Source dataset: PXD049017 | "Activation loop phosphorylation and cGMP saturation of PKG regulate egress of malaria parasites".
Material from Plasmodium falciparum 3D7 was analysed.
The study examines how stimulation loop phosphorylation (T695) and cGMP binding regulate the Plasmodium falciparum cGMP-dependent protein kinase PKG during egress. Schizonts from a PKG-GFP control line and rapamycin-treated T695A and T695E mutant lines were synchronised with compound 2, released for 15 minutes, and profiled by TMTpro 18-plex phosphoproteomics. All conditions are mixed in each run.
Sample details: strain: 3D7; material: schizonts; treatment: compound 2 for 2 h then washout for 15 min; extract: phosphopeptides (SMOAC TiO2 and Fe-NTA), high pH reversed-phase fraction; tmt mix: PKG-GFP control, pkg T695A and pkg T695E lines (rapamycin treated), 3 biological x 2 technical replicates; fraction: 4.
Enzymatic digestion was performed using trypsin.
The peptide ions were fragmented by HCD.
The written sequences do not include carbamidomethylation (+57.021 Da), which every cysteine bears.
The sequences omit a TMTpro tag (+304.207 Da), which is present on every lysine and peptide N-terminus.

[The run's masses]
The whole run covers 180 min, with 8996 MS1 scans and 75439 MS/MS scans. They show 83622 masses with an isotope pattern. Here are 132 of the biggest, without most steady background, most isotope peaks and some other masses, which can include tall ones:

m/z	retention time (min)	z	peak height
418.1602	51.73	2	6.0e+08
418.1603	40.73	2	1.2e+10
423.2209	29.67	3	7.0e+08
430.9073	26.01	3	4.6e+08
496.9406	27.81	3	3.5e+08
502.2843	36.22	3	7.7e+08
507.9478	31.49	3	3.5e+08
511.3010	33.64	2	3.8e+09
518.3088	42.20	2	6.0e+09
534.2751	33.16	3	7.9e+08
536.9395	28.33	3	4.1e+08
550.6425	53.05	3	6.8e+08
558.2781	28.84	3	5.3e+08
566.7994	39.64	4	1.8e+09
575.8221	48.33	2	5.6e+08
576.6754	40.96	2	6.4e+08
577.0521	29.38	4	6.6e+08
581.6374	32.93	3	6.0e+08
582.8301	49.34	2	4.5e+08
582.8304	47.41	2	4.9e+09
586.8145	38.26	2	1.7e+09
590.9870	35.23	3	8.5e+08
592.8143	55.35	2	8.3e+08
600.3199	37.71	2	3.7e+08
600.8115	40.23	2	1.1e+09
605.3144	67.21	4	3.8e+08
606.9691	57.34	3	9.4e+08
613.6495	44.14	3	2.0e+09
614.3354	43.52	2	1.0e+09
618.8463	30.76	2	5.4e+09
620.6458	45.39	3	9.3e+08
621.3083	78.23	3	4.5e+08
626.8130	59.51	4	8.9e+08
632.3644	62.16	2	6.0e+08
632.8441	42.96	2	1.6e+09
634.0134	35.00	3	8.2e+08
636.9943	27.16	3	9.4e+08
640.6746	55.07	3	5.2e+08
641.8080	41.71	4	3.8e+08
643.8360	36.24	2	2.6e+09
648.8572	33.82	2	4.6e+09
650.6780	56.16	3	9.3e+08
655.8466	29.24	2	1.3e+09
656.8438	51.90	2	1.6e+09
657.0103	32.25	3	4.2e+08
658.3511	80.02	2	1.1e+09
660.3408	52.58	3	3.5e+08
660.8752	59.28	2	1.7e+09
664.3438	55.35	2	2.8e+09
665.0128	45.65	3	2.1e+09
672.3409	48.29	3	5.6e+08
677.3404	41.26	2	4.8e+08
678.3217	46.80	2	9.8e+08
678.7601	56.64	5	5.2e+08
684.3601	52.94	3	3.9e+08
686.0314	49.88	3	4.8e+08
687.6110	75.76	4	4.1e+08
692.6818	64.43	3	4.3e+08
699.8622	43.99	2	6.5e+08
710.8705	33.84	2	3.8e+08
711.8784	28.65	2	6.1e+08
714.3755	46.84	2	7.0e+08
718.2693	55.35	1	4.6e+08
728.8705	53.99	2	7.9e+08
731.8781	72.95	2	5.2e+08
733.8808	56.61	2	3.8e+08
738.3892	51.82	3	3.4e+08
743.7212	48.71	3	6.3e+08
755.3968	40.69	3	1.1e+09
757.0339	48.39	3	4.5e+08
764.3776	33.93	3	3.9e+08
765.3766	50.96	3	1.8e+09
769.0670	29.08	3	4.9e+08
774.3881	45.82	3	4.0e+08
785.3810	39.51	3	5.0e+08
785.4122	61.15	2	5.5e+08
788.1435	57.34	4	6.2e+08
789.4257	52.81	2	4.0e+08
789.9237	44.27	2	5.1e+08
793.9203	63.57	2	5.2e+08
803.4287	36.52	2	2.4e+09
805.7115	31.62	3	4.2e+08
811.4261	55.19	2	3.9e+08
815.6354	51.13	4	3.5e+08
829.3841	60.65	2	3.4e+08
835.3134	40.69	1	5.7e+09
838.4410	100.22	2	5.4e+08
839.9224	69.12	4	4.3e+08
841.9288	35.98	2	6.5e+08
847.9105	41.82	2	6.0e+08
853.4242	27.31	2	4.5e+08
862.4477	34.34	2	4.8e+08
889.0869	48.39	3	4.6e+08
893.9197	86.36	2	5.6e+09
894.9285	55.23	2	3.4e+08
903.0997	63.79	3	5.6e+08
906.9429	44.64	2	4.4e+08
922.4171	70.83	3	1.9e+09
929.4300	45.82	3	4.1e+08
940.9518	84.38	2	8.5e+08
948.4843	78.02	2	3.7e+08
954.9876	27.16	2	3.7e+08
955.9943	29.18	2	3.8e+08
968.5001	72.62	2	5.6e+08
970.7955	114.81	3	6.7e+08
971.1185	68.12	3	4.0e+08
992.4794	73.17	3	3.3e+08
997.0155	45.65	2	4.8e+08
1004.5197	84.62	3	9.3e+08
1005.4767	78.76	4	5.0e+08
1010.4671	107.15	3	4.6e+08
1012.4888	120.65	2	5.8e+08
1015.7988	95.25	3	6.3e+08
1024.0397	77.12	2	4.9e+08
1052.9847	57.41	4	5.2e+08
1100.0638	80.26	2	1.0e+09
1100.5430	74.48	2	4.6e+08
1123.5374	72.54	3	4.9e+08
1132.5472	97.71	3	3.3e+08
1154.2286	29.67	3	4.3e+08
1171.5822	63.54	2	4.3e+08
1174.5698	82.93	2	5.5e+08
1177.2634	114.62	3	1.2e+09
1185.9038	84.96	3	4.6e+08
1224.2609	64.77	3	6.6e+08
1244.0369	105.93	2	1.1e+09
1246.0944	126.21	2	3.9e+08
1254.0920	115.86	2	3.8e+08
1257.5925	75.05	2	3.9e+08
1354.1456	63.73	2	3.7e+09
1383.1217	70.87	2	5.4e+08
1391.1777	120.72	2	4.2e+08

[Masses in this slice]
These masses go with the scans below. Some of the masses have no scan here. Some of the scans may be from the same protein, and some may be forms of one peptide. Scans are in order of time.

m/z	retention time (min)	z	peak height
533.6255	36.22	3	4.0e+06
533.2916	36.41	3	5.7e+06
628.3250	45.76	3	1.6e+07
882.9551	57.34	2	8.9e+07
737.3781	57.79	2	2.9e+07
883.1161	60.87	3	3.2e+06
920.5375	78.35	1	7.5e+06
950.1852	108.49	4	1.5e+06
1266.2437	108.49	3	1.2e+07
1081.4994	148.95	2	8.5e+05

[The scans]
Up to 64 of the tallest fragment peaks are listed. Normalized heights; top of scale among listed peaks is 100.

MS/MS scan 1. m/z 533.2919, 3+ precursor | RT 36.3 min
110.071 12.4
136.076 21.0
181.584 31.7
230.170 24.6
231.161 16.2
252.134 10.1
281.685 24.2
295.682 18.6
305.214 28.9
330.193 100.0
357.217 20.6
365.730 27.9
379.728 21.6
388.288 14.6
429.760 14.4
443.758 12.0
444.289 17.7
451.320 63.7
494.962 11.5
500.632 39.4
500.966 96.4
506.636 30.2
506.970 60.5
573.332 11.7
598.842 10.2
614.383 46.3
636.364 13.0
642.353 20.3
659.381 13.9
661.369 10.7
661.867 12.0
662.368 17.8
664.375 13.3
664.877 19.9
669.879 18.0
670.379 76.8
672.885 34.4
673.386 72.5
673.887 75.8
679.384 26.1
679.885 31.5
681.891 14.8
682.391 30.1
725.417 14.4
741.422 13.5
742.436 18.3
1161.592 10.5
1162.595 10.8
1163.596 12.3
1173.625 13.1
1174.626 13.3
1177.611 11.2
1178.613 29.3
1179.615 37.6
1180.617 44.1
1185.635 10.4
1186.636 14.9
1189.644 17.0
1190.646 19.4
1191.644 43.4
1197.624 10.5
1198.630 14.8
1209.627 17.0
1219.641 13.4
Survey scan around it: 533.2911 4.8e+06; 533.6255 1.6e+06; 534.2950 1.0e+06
Identified fragments:
136.08 → Y immonium
231.16 → b1 2+
295.68 → b2 2+
305.21 → whole tag
330.19 → b3-H3PO4 2+
379.73 → b4-H3PO4 2+
443.76 → b5-H3PO4 2+
451.32 → y1
500.63 → precursor-H3PO4 3+
573.33 → b2-NH3
614.38 → y2
659.38 → b3-H3PO4
725.42 → y3-NH3
742.44 → y3
Candidate: RES[Phospho]VQYK, probability 0.99
From: Uncharacterized protein (PF3D7_0407700, Q9U0K9)

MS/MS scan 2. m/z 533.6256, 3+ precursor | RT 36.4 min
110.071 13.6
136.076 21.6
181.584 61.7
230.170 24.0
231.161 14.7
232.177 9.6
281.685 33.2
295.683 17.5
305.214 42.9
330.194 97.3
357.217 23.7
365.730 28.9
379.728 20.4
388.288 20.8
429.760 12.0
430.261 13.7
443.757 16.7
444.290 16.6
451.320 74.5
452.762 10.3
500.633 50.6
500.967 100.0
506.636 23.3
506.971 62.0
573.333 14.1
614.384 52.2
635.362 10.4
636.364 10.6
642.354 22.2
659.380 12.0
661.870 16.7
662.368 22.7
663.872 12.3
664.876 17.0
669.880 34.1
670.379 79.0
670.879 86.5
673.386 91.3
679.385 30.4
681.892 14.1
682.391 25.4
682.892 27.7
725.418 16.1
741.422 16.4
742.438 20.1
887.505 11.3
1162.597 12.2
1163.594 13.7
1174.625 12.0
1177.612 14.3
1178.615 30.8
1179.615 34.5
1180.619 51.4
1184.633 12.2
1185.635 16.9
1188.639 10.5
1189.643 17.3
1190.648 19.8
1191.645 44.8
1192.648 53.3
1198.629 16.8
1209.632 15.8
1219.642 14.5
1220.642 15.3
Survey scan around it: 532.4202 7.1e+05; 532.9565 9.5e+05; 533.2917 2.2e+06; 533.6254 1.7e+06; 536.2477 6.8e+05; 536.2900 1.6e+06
Identified fragments:
136.08 → Y immonium
231.16 → b1 2+
295.68 → b2 2+
305.21 → whole tag
330.19 → b3-H3PO4 2+
379.73 → b4-H3PO4 2+
443.76 → b5-H3PO4 2+
451.32 → y1
500.63 → precursor-H3PO4 3+
500.97 → precursor-H3PO4 3+ isotope
573.33 → b2-NH3
614.38 → y2
659.38 → b3-H3PO4
725.42 → y3-NH3
742.44 → y3
Candidate: RES[Phospho]VQYK at M+1, probability 0.99
From: Uncharacterized protein (PF3D7_0407700, Q9U0K9)

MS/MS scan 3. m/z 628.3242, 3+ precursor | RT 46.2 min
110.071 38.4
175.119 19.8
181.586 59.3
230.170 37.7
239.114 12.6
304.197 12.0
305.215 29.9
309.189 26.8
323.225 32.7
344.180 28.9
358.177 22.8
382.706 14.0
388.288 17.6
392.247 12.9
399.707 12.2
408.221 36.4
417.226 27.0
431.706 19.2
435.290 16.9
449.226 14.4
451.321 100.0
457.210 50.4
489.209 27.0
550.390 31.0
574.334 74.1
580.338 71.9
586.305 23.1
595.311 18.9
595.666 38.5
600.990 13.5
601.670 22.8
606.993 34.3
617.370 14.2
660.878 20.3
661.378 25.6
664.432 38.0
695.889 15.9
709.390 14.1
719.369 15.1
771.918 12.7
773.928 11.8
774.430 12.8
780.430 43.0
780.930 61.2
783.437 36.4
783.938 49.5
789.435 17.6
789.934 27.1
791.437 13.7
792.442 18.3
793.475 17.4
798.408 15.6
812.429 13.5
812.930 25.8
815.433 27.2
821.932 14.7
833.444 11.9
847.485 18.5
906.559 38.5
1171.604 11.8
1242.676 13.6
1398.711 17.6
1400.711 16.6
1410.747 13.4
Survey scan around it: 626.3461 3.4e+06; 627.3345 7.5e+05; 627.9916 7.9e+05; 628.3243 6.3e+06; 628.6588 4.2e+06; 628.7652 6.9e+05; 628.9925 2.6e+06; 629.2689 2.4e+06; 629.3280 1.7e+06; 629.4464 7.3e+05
Identified fragments:
305.22 → whole tag
309.19 → b3-H3PO4 2+
358.18 → b3 2+
382.71 → b4-H3PO4 2+
392.25 → b1
451.32 → y1
489.21 → b5 2+
550.39 → y2
595.67 → precursor-H3PO4 3+
606.99 → precursor-CH4SO 3+
617.37 → b3-H3PO4
664.43 → y3
793.48 → y4
906.56 → y5
Candidate: SRS[Phospho]M[Oxidation]DLENVK, probability 0.98
From: Calpain (PF3D7_1362400, A0A5K1K8Q4)

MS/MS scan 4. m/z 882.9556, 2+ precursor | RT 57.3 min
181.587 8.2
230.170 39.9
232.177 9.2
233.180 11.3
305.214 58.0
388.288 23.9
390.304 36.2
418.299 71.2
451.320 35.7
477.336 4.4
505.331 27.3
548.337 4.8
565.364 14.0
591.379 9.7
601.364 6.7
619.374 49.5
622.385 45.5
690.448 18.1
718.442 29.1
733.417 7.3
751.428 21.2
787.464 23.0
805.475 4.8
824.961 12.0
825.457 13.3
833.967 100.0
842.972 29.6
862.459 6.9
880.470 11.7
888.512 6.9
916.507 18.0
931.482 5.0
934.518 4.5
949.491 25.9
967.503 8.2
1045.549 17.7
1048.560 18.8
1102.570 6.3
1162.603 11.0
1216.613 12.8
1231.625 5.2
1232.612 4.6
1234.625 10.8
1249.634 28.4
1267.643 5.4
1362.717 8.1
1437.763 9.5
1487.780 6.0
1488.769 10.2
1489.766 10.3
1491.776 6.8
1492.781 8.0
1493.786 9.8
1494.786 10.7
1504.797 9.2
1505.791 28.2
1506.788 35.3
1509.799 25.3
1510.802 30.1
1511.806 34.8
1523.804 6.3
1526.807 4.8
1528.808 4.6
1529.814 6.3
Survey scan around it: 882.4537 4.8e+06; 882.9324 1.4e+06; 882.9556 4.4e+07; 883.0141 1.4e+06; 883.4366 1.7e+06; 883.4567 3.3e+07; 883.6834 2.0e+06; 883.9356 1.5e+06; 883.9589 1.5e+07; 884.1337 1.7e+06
Identified fragments:
305.21 → whole tag
390.30 → a1
418.30 → b1
451.32 → y1
477.34 → a2
505.33 → b2
548.34 → y2-NH3
565.36 → y2
591.38 → a3
601.36 → b3-H2O
619.37 → b3
622.39 → y3
690.45 → a4
718.44 → b4
733.42 → y4-H2O
751.43 → y4
787.46 → b5-H3PO4
833.97 → precursor-H3PO4 2+
862.46 → y5-H2O
880.47 → y5
916.51 → b6-H3PO4
949.49 → y6-H3PO4
1045.55 → b7-H3PO4
1048.56 → y7-H3PO4
1102.57 → b8-H3PO4
1162.60 → y8-H3PO4
1216.61 → b9-H3PO4
1249.63 → y9-H3PO4
Candidate: LSNVS[Phospho]EEGNK, probability 0.99
From: Uncharacterized protein (PF3D7_0407700, Q9U0K9)

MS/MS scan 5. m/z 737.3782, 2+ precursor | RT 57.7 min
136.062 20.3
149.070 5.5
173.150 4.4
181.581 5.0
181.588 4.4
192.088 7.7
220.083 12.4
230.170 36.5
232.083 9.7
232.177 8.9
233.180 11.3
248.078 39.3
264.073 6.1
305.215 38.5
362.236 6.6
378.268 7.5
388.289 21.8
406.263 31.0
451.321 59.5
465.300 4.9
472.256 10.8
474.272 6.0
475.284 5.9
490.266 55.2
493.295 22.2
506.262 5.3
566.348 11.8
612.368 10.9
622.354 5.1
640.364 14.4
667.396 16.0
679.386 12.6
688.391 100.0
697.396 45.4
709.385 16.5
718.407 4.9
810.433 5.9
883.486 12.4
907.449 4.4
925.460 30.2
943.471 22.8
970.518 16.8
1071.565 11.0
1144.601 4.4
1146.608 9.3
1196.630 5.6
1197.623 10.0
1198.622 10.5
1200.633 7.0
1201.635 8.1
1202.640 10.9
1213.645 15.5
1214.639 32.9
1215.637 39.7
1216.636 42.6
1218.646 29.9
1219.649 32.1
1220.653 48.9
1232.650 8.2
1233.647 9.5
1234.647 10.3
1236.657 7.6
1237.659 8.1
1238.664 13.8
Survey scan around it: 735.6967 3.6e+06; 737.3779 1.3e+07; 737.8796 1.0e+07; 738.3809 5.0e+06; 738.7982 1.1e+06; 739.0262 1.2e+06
Identified fragments:
305.22 → whole tag
378.27 → a1
406.26 → b1
451.32 → y1
465.30 → a2
475.28 → b2-H2O
493.30 → b2
566.35 → y2
612.37 → a3
622.35 → b3-H2O
640.36 → b3
667.40 → y3
688.39 → precursor-H3PO4 2+
709.39 → b4-H3PO4
810.43 → b5-H3PO4
883.49 → y5-H3PO4
925.46 → b6-H3PO4
970.52 → y6-H3PO4
Candidate: TSFS[Phospho]TDK, probability 0.99
From: HotDog ACOT-type domain-containing protein (PF3D7_0217900, O96259)

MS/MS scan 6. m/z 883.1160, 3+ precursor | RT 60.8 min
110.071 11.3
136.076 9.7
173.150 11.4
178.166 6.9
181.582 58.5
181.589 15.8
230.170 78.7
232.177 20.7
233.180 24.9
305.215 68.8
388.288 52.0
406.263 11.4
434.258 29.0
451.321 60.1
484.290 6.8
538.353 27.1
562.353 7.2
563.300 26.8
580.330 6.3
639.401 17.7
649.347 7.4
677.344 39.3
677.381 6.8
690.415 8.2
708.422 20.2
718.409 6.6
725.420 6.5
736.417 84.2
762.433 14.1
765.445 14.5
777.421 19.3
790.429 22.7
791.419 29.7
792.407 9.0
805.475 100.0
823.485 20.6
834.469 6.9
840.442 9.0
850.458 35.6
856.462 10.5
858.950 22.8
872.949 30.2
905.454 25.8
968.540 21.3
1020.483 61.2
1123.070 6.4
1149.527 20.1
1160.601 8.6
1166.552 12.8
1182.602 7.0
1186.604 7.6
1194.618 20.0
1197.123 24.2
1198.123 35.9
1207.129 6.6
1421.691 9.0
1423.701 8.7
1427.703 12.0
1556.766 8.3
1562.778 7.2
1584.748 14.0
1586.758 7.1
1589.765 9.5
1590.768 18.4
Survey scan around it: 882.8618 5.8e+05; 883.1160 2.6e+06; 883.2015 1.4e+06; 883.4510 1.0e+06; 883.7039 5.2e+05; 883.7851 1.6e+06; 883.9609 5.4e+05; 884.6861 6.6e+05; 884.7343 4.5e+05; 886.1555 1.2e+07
Identified fragments:
136.08 → Y immonium
305.22 → whole tag
406.26 → a1
434.26 → b1
451.32 → y1
538.35 → y2
562.35 → int EK
563.30 → b2
639.40 → y3
649.35 → a3
677.34 → b3
677.38 → int DEK
708.42 → y4-H3PO4
725.42 → int EKY
762.43 → a4
765.45 → y8-H3PO4 2+
790.43 → b4
791.42 → b8 2+
792.41 → int DDEK
805.48 → y5-H3PO4
840.44 → int DEKY
850.46 → precursor-H3PO4 3+
872.95 → b9 2+
905.45 → b5
968.54 → y6-H3PO4
1020.48 → b6
1149.53 → b7
Candidate: EENIDDEKYPS[Phospho]TSK, probability 0.98
From: Uncharacterized protein (PF3D7_0407700, Q9U0K9)

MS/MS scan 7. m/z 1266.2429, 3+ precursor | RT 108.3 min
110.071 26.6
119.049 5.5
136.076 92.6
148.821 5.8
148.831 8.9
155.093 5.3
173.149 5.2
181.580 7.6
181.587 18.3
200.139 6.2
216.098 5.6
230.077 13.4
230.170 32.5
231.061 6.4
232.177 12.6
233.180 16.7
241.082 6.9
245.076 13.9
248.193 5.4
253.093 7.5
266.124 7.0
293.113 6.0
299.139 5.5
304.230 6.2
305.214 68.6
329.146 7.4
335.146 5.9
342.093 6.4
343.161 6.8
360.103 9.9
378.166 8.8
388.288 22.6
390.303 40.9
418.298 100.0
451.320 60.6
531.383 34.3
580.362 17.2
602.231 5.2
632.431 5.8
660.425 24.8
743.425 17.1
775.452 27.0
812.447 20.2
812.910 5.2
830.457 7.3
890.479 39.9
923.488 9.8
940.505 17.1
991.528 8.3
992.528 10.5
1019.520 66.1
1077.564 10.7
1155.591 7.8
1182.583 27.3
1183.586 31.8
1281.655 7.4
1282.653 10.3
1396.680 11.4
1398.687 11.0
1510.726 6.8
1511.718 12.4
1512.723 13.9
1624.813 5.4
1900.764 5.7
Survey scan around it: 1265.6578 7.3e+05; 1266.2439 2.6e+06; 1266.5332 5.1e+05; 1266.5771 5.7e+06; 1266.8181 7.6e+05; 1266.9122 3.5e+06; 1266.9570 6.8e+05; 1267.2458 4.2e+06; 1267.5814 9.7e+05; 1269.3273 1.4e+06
Identified fragments:
110.07 → H immonium
136.08 → Y immonium
216.10 → int NT
230.08 → int DN
231.06 → int DD
245.08 → int ED
253.09 → int DH
266.12 → int HQ
293.11 → int EY
305.21 → whole tag
329.15 → int VDN
342.09 → int EDD-H2O
343.16 → int DNI
360.10 → int EDD
378.17 → int YVD
390.30 → a1
418.30 → b1
451.32 → y1
531.38 → b2
580.36 → y2
632.43 → a3
660.43 → b3
743.43 → y3
775.45 → b4
812.45 → y4-H3PO4
890.48 → b5
940.51 → y5-H3PO4
991.53 → a6
1019.52 → b6
1077.56 → y6-H3PO4
1182.58 → b7
1183.59 → b7 isotope
1281.66 → b8
1282.65 → b8 isotope
1396.68 → b9
1510.73 → b10
1511.72 → b10 isotope
1512.72 → b10 2nd isotope
Candidate: ILEDDEYVDNIYYNNTNNDHQS[Phospho]YEK, probability 0.98
From: Uncharacterized protein (PF3D7_0407700, Q9U0K9)

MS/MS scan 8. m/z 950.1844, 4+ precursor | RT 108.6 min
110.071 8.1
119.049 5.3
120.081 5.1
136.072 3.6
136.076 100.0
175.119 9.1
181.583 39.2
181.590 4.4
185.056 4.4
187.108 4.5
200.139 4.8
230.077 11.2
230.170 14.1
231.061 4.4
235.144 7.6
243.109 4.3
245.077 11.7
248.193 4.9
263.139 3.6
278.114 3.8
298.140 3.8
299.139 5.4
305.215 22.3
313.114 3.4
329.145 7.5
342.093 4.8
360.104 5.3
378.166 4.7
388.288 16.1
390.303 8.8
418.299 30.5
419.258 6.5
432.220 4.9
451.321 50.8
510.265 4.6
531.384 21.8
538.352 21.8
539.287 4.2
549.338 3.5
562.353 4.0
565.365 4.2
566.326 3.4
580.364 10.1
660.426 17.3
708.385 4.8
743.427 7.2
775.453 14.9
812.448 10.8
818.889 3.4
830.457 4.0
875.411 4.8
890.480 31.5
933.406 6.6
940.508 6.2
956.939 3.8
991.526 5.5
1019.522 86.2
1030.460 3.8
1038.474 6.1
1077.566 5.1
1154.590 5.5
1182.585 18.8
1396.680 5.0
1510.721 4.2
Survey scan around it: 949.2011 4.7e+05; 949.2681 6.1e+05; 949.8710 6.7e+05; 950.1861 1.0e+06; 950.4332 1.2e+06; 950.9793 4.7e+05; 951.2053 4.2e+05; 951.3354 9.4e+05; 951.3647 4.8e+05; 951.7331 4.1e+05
Identified fragments:
110.07 → H immonium
136.08 → Y immonium
230.08 → int DN
231.06 → int DD
235.14 → int YV-CO
245.08 → int ED
263.14 → int YV
278.11 → int YN
305.22 → whole tag
329.15 → int VDN
342.09 → int EDD-H2O
360.10 → int EDD
378.17 → int YVD
390.30 → a1
418.30 → b1
451.32 → y1
531.38 → b2
539.29 → y6-H3PO4 2+
562.35 → y2-H2O
580.36 → y2
660.43 → b3
743.43 → y3
775.45 → b4
812.45 → y4-H3PO4
875.41 → y12-H3PO4 2+
890.48 → b5
940.51 → y5-H3PO4
956.94 → y13-H3PO4 2+
991.53 → a6
1019.52 → b6
1038.47 → y5
1077.57 → y6-H3PO4
1154.59 → a7
1182.59 → b7
1396.68 → b9
1510.72 → b10
Candidate: ILEDDEYVDNIYYNNTNNDHQS[Phospho]YEK at M+1, probability 0.98
From: Uncharacterized protein (PF3D7_0407700, Q9U0K9)

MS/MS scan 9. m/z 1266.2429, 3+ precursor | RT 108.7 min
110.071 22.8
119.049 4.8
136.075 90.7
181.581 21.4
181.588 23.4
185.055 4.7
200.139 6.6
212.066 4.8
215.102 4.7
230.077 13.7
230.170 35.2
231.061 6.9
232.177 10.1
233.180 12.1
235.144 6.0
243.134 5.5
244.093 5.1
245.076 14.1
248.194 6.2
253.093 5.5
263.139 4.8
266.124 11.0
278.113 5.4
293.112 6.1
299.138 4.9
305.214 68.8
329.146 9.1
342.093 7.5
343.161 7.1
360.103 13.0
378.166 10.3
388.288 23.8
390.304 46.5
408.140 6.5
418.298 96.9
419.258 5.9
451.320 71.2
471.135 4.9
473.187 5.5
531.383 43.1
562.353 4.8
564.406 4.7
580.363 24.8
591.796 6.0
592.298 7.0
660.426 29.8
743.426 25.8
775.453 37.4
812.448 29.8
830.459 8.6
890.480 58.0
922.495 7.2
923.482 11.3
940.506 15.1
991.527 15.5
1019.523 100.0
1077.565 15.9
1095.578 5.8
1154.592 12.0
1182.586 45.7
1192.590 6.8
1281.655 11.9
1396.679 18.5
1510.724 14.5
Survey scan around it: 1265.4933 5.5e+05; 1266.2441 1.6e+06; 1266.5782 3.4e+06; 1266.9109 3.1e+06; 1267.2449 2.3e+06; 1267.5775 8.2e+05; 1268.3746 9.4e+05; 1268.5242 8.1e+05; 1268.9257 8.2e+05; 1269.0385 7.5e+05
The same precursor as scan 7 and at about the same time. Recurring here: that scan's b6, b7, b8, b9, b10, y1, y2 and y3.
Identified fragments:
110.07 → H immonium
136.08 → Y immonium
215.10 → int VD
230.08 → int DN
231.06 → int DD
235.14 → int YV-CO
243.13 → int LE
245.08 → int ED
253.09 → int DH
263.14 → int YV
266.12 → int HQ
278.11 → int YN
293.11 → int EY
305.21 → whole tag
329.15 → int VDN
342.09 → int EDD-H2O
343.16 → int DNI
360.10 → int EDD
378.17 → int YVD
390.30 → a1
408.14 → int DEY
418.30 → b1
451.32 → y1
473.19 → int LEDD
531.38 → b2
562.35 → y2-H2O
580.36 → y2
660.43 → b3
743.43 → y3
775.45 → b4
812.45 → y4-H3PO4
890.48 → b5
940.51 → y5-H3PO4
991.53 → a6
1019.52 → b6
1077.57 → y6-H3PO4
1154.59 → a7
1182.59 → b7
1192.59 → y7-H3PO4
1281.66 → b8
1396.68 → b9
1510.72 → b10
Candidate: ILEDDEYVDNIYYNNTNNDHQS[Phospho]YEK, probability 0.98
From: Uncharacterized protein (PF3D7_0407700, Q9U0K9)

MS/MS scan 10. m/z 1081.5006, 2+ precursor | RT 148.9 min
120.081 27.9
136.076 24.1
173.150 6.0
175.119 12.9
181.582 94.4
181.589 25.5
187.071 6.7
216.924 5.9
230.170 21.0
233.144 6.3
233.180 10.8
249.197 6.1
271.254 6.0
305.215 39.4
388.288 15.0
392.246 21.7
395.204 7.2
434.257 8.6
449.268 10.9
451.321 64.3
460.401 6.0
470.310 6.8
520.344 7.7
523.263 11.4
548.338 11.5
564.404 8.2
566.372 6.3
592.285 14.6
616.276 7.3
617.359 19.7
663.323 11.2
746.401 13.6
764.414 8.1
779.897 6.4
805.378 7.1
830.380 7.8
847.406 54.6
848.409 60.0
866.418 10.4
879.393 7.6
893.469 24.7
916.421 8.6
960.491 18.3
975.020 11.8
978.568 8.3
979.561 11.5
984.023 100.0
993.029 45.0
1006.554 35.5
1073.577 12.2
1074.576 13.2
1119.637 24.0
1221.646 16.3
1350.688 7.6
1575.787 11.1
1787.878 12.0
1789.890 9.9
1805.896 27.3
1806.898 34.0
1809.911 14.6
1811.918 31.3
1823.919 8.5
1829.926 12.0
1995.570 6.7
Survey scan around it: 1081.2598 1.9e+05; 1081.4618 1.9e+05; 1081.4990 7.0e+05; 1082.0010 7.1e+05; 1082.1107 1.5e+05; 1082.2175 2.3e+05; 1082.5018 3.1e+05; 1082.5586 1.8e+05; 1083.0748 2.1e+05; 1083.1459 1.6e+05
Identified fragments:
120.08 → F immonium
136.08 → Y immonium
175.12 → y1
305.22 → whole tag
392.25 → b1
395.20 → y3
449.27 → b2
520.34 → a3
523.26 → y4
548.34 → b3
592.29 → y5-H3PO4
617.36 → b4-H3PO4
663.32 → y6-H3PO4
746.40 → b5-H3PO4
847.41 → y8-H3PO4
893.47 → b6-H3PO4
960.49 → y9-H3PO4
1006.55 → b7-H3PO4
1073.58 → y10-H3PO4
1074.58 → y10-H3PO4 isotope
1119.64 → b8-H3PO4
Candidate: SGVS[Phospho]EFLLPSAS[Phospho]QYGR, probability 0.98
From: Uncharacterized protein (PF3D7_0407700, Q9U0K9)

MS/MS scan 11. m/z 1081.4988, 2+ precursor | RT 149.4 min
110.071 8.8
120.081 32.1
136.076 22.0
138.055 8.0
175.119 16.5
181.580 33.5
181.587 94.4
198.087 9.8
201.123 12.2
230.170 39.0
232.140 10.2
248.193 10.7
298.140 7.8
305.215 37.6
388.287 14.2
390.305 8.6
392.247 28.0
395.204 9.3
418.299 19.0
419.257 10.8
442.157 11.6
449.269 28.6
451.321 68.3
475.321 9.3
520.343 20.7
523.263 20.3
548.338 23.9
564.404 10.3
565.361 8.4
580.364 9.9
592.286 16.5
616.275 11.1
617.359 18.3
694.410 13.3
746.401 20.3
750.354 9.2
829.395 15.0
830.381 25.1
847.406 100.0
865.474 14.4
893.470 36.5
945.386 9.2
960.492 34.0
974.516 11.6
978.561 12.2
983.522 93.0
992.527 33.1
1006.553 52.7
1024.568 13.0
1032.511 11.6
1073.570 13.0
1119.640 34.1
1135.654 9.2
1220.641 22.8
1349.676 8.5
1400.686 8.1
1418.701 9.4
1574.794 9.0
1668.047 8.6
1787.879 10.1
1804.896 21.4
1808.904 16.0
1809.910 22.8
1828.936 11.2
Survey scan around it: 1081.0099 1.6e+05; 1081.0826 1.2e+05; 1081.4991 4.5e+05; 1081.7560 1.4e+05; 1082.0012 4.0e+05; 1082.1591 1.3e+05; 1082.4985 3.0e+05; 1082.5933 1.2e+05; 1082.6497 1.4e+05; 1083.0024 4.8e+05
Same precursor as scan 10 and at about the same time. Shared peaks include that scan's b1, b2, b3, y1, y3 and y4.
Identified fragments:
120.08 → F immonium
136.08 → Y immonium
175.12 → y1
232.14 → y2
305.22 → whole tag
392.25 → b1
395.20 → y3
449.27 → b2
520.34 → a3
523.26 → y4
548.34 → b3
592.29 → y5-H3PO4
617.36 → b4-H3PO4
746.40 → b5-H3PO4
750.35 → y7-H3PO4
847.41 → y8-H3PO4
893.47 → b6-H3PO4
945.39 → y8
960.49 → y9-H3PO4
1006.55 → b7-H3PO4
1032.51 → precursor-H3PO4 2+
1073.57 → y10-H3PO4
1119.64 → b8-H3PO4
1220.64 → y11-H3PO4
1349.68 → y12-H3PO4
Candidate: SGVS[Phospho]EFLLPSAS[Phospho]QYGR, probability 0.95
From: Uncharacterized protein (PF3D7_0407700, Q9U0K9)

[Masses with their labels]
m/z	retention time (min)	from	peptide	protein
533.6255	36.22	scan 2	RES[Phospho]VQYK at M+1	Uncharacterized protein (Q9U0K9)
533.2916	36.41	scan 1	RES[Phospho]VQYK	Uncharacterized protein (Q9U0K9)
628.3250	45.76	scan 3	SRS[Phospho]M[Oxidation]DLENVK	Calpain (A0A5K1K8Q4)
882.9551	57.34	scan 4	LSNVS[Phospho]EEGNK	Uncharacterized protein (Q9U0K9)
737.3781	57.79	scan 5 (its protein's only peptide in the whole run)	TSFS[Phospho]TDK	HotDog ACOT-type domain-containing protein (O96259) (rests on one peptide)
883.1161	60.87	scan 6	EENIDDEKYPS[Phospho]TSK	Uncharacterized protein (Q9U0K9)
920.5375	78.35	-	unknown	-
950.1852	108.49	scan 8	ILEDDEYVDNIYYNNTNNDHQS[Phospho]YEK at M+1	Uncharacterized protein (Q9U0K9)
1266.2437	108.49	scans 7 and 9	ILEDDEYVDNIYYNNTNNDHQS[Phospho]YEK	Uncharacterized protein (Q9U0K9)
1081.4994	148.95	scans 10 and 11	SGVS[Phospho]EFLLPSAS[Phospho]QYGR	Uncharacterized protein (Q9U0K9)

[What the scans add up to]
- Scans 1, 2, 4, 6, 7, 8, 9, 10 and 11: 5 peptides of Uncharacterized protein (PF3D7_0407700, Q9U0K9). These scans cover residues 76-82, 86-99, 451-460, 1035-1050 and 1183-1207 of its 1629 residues.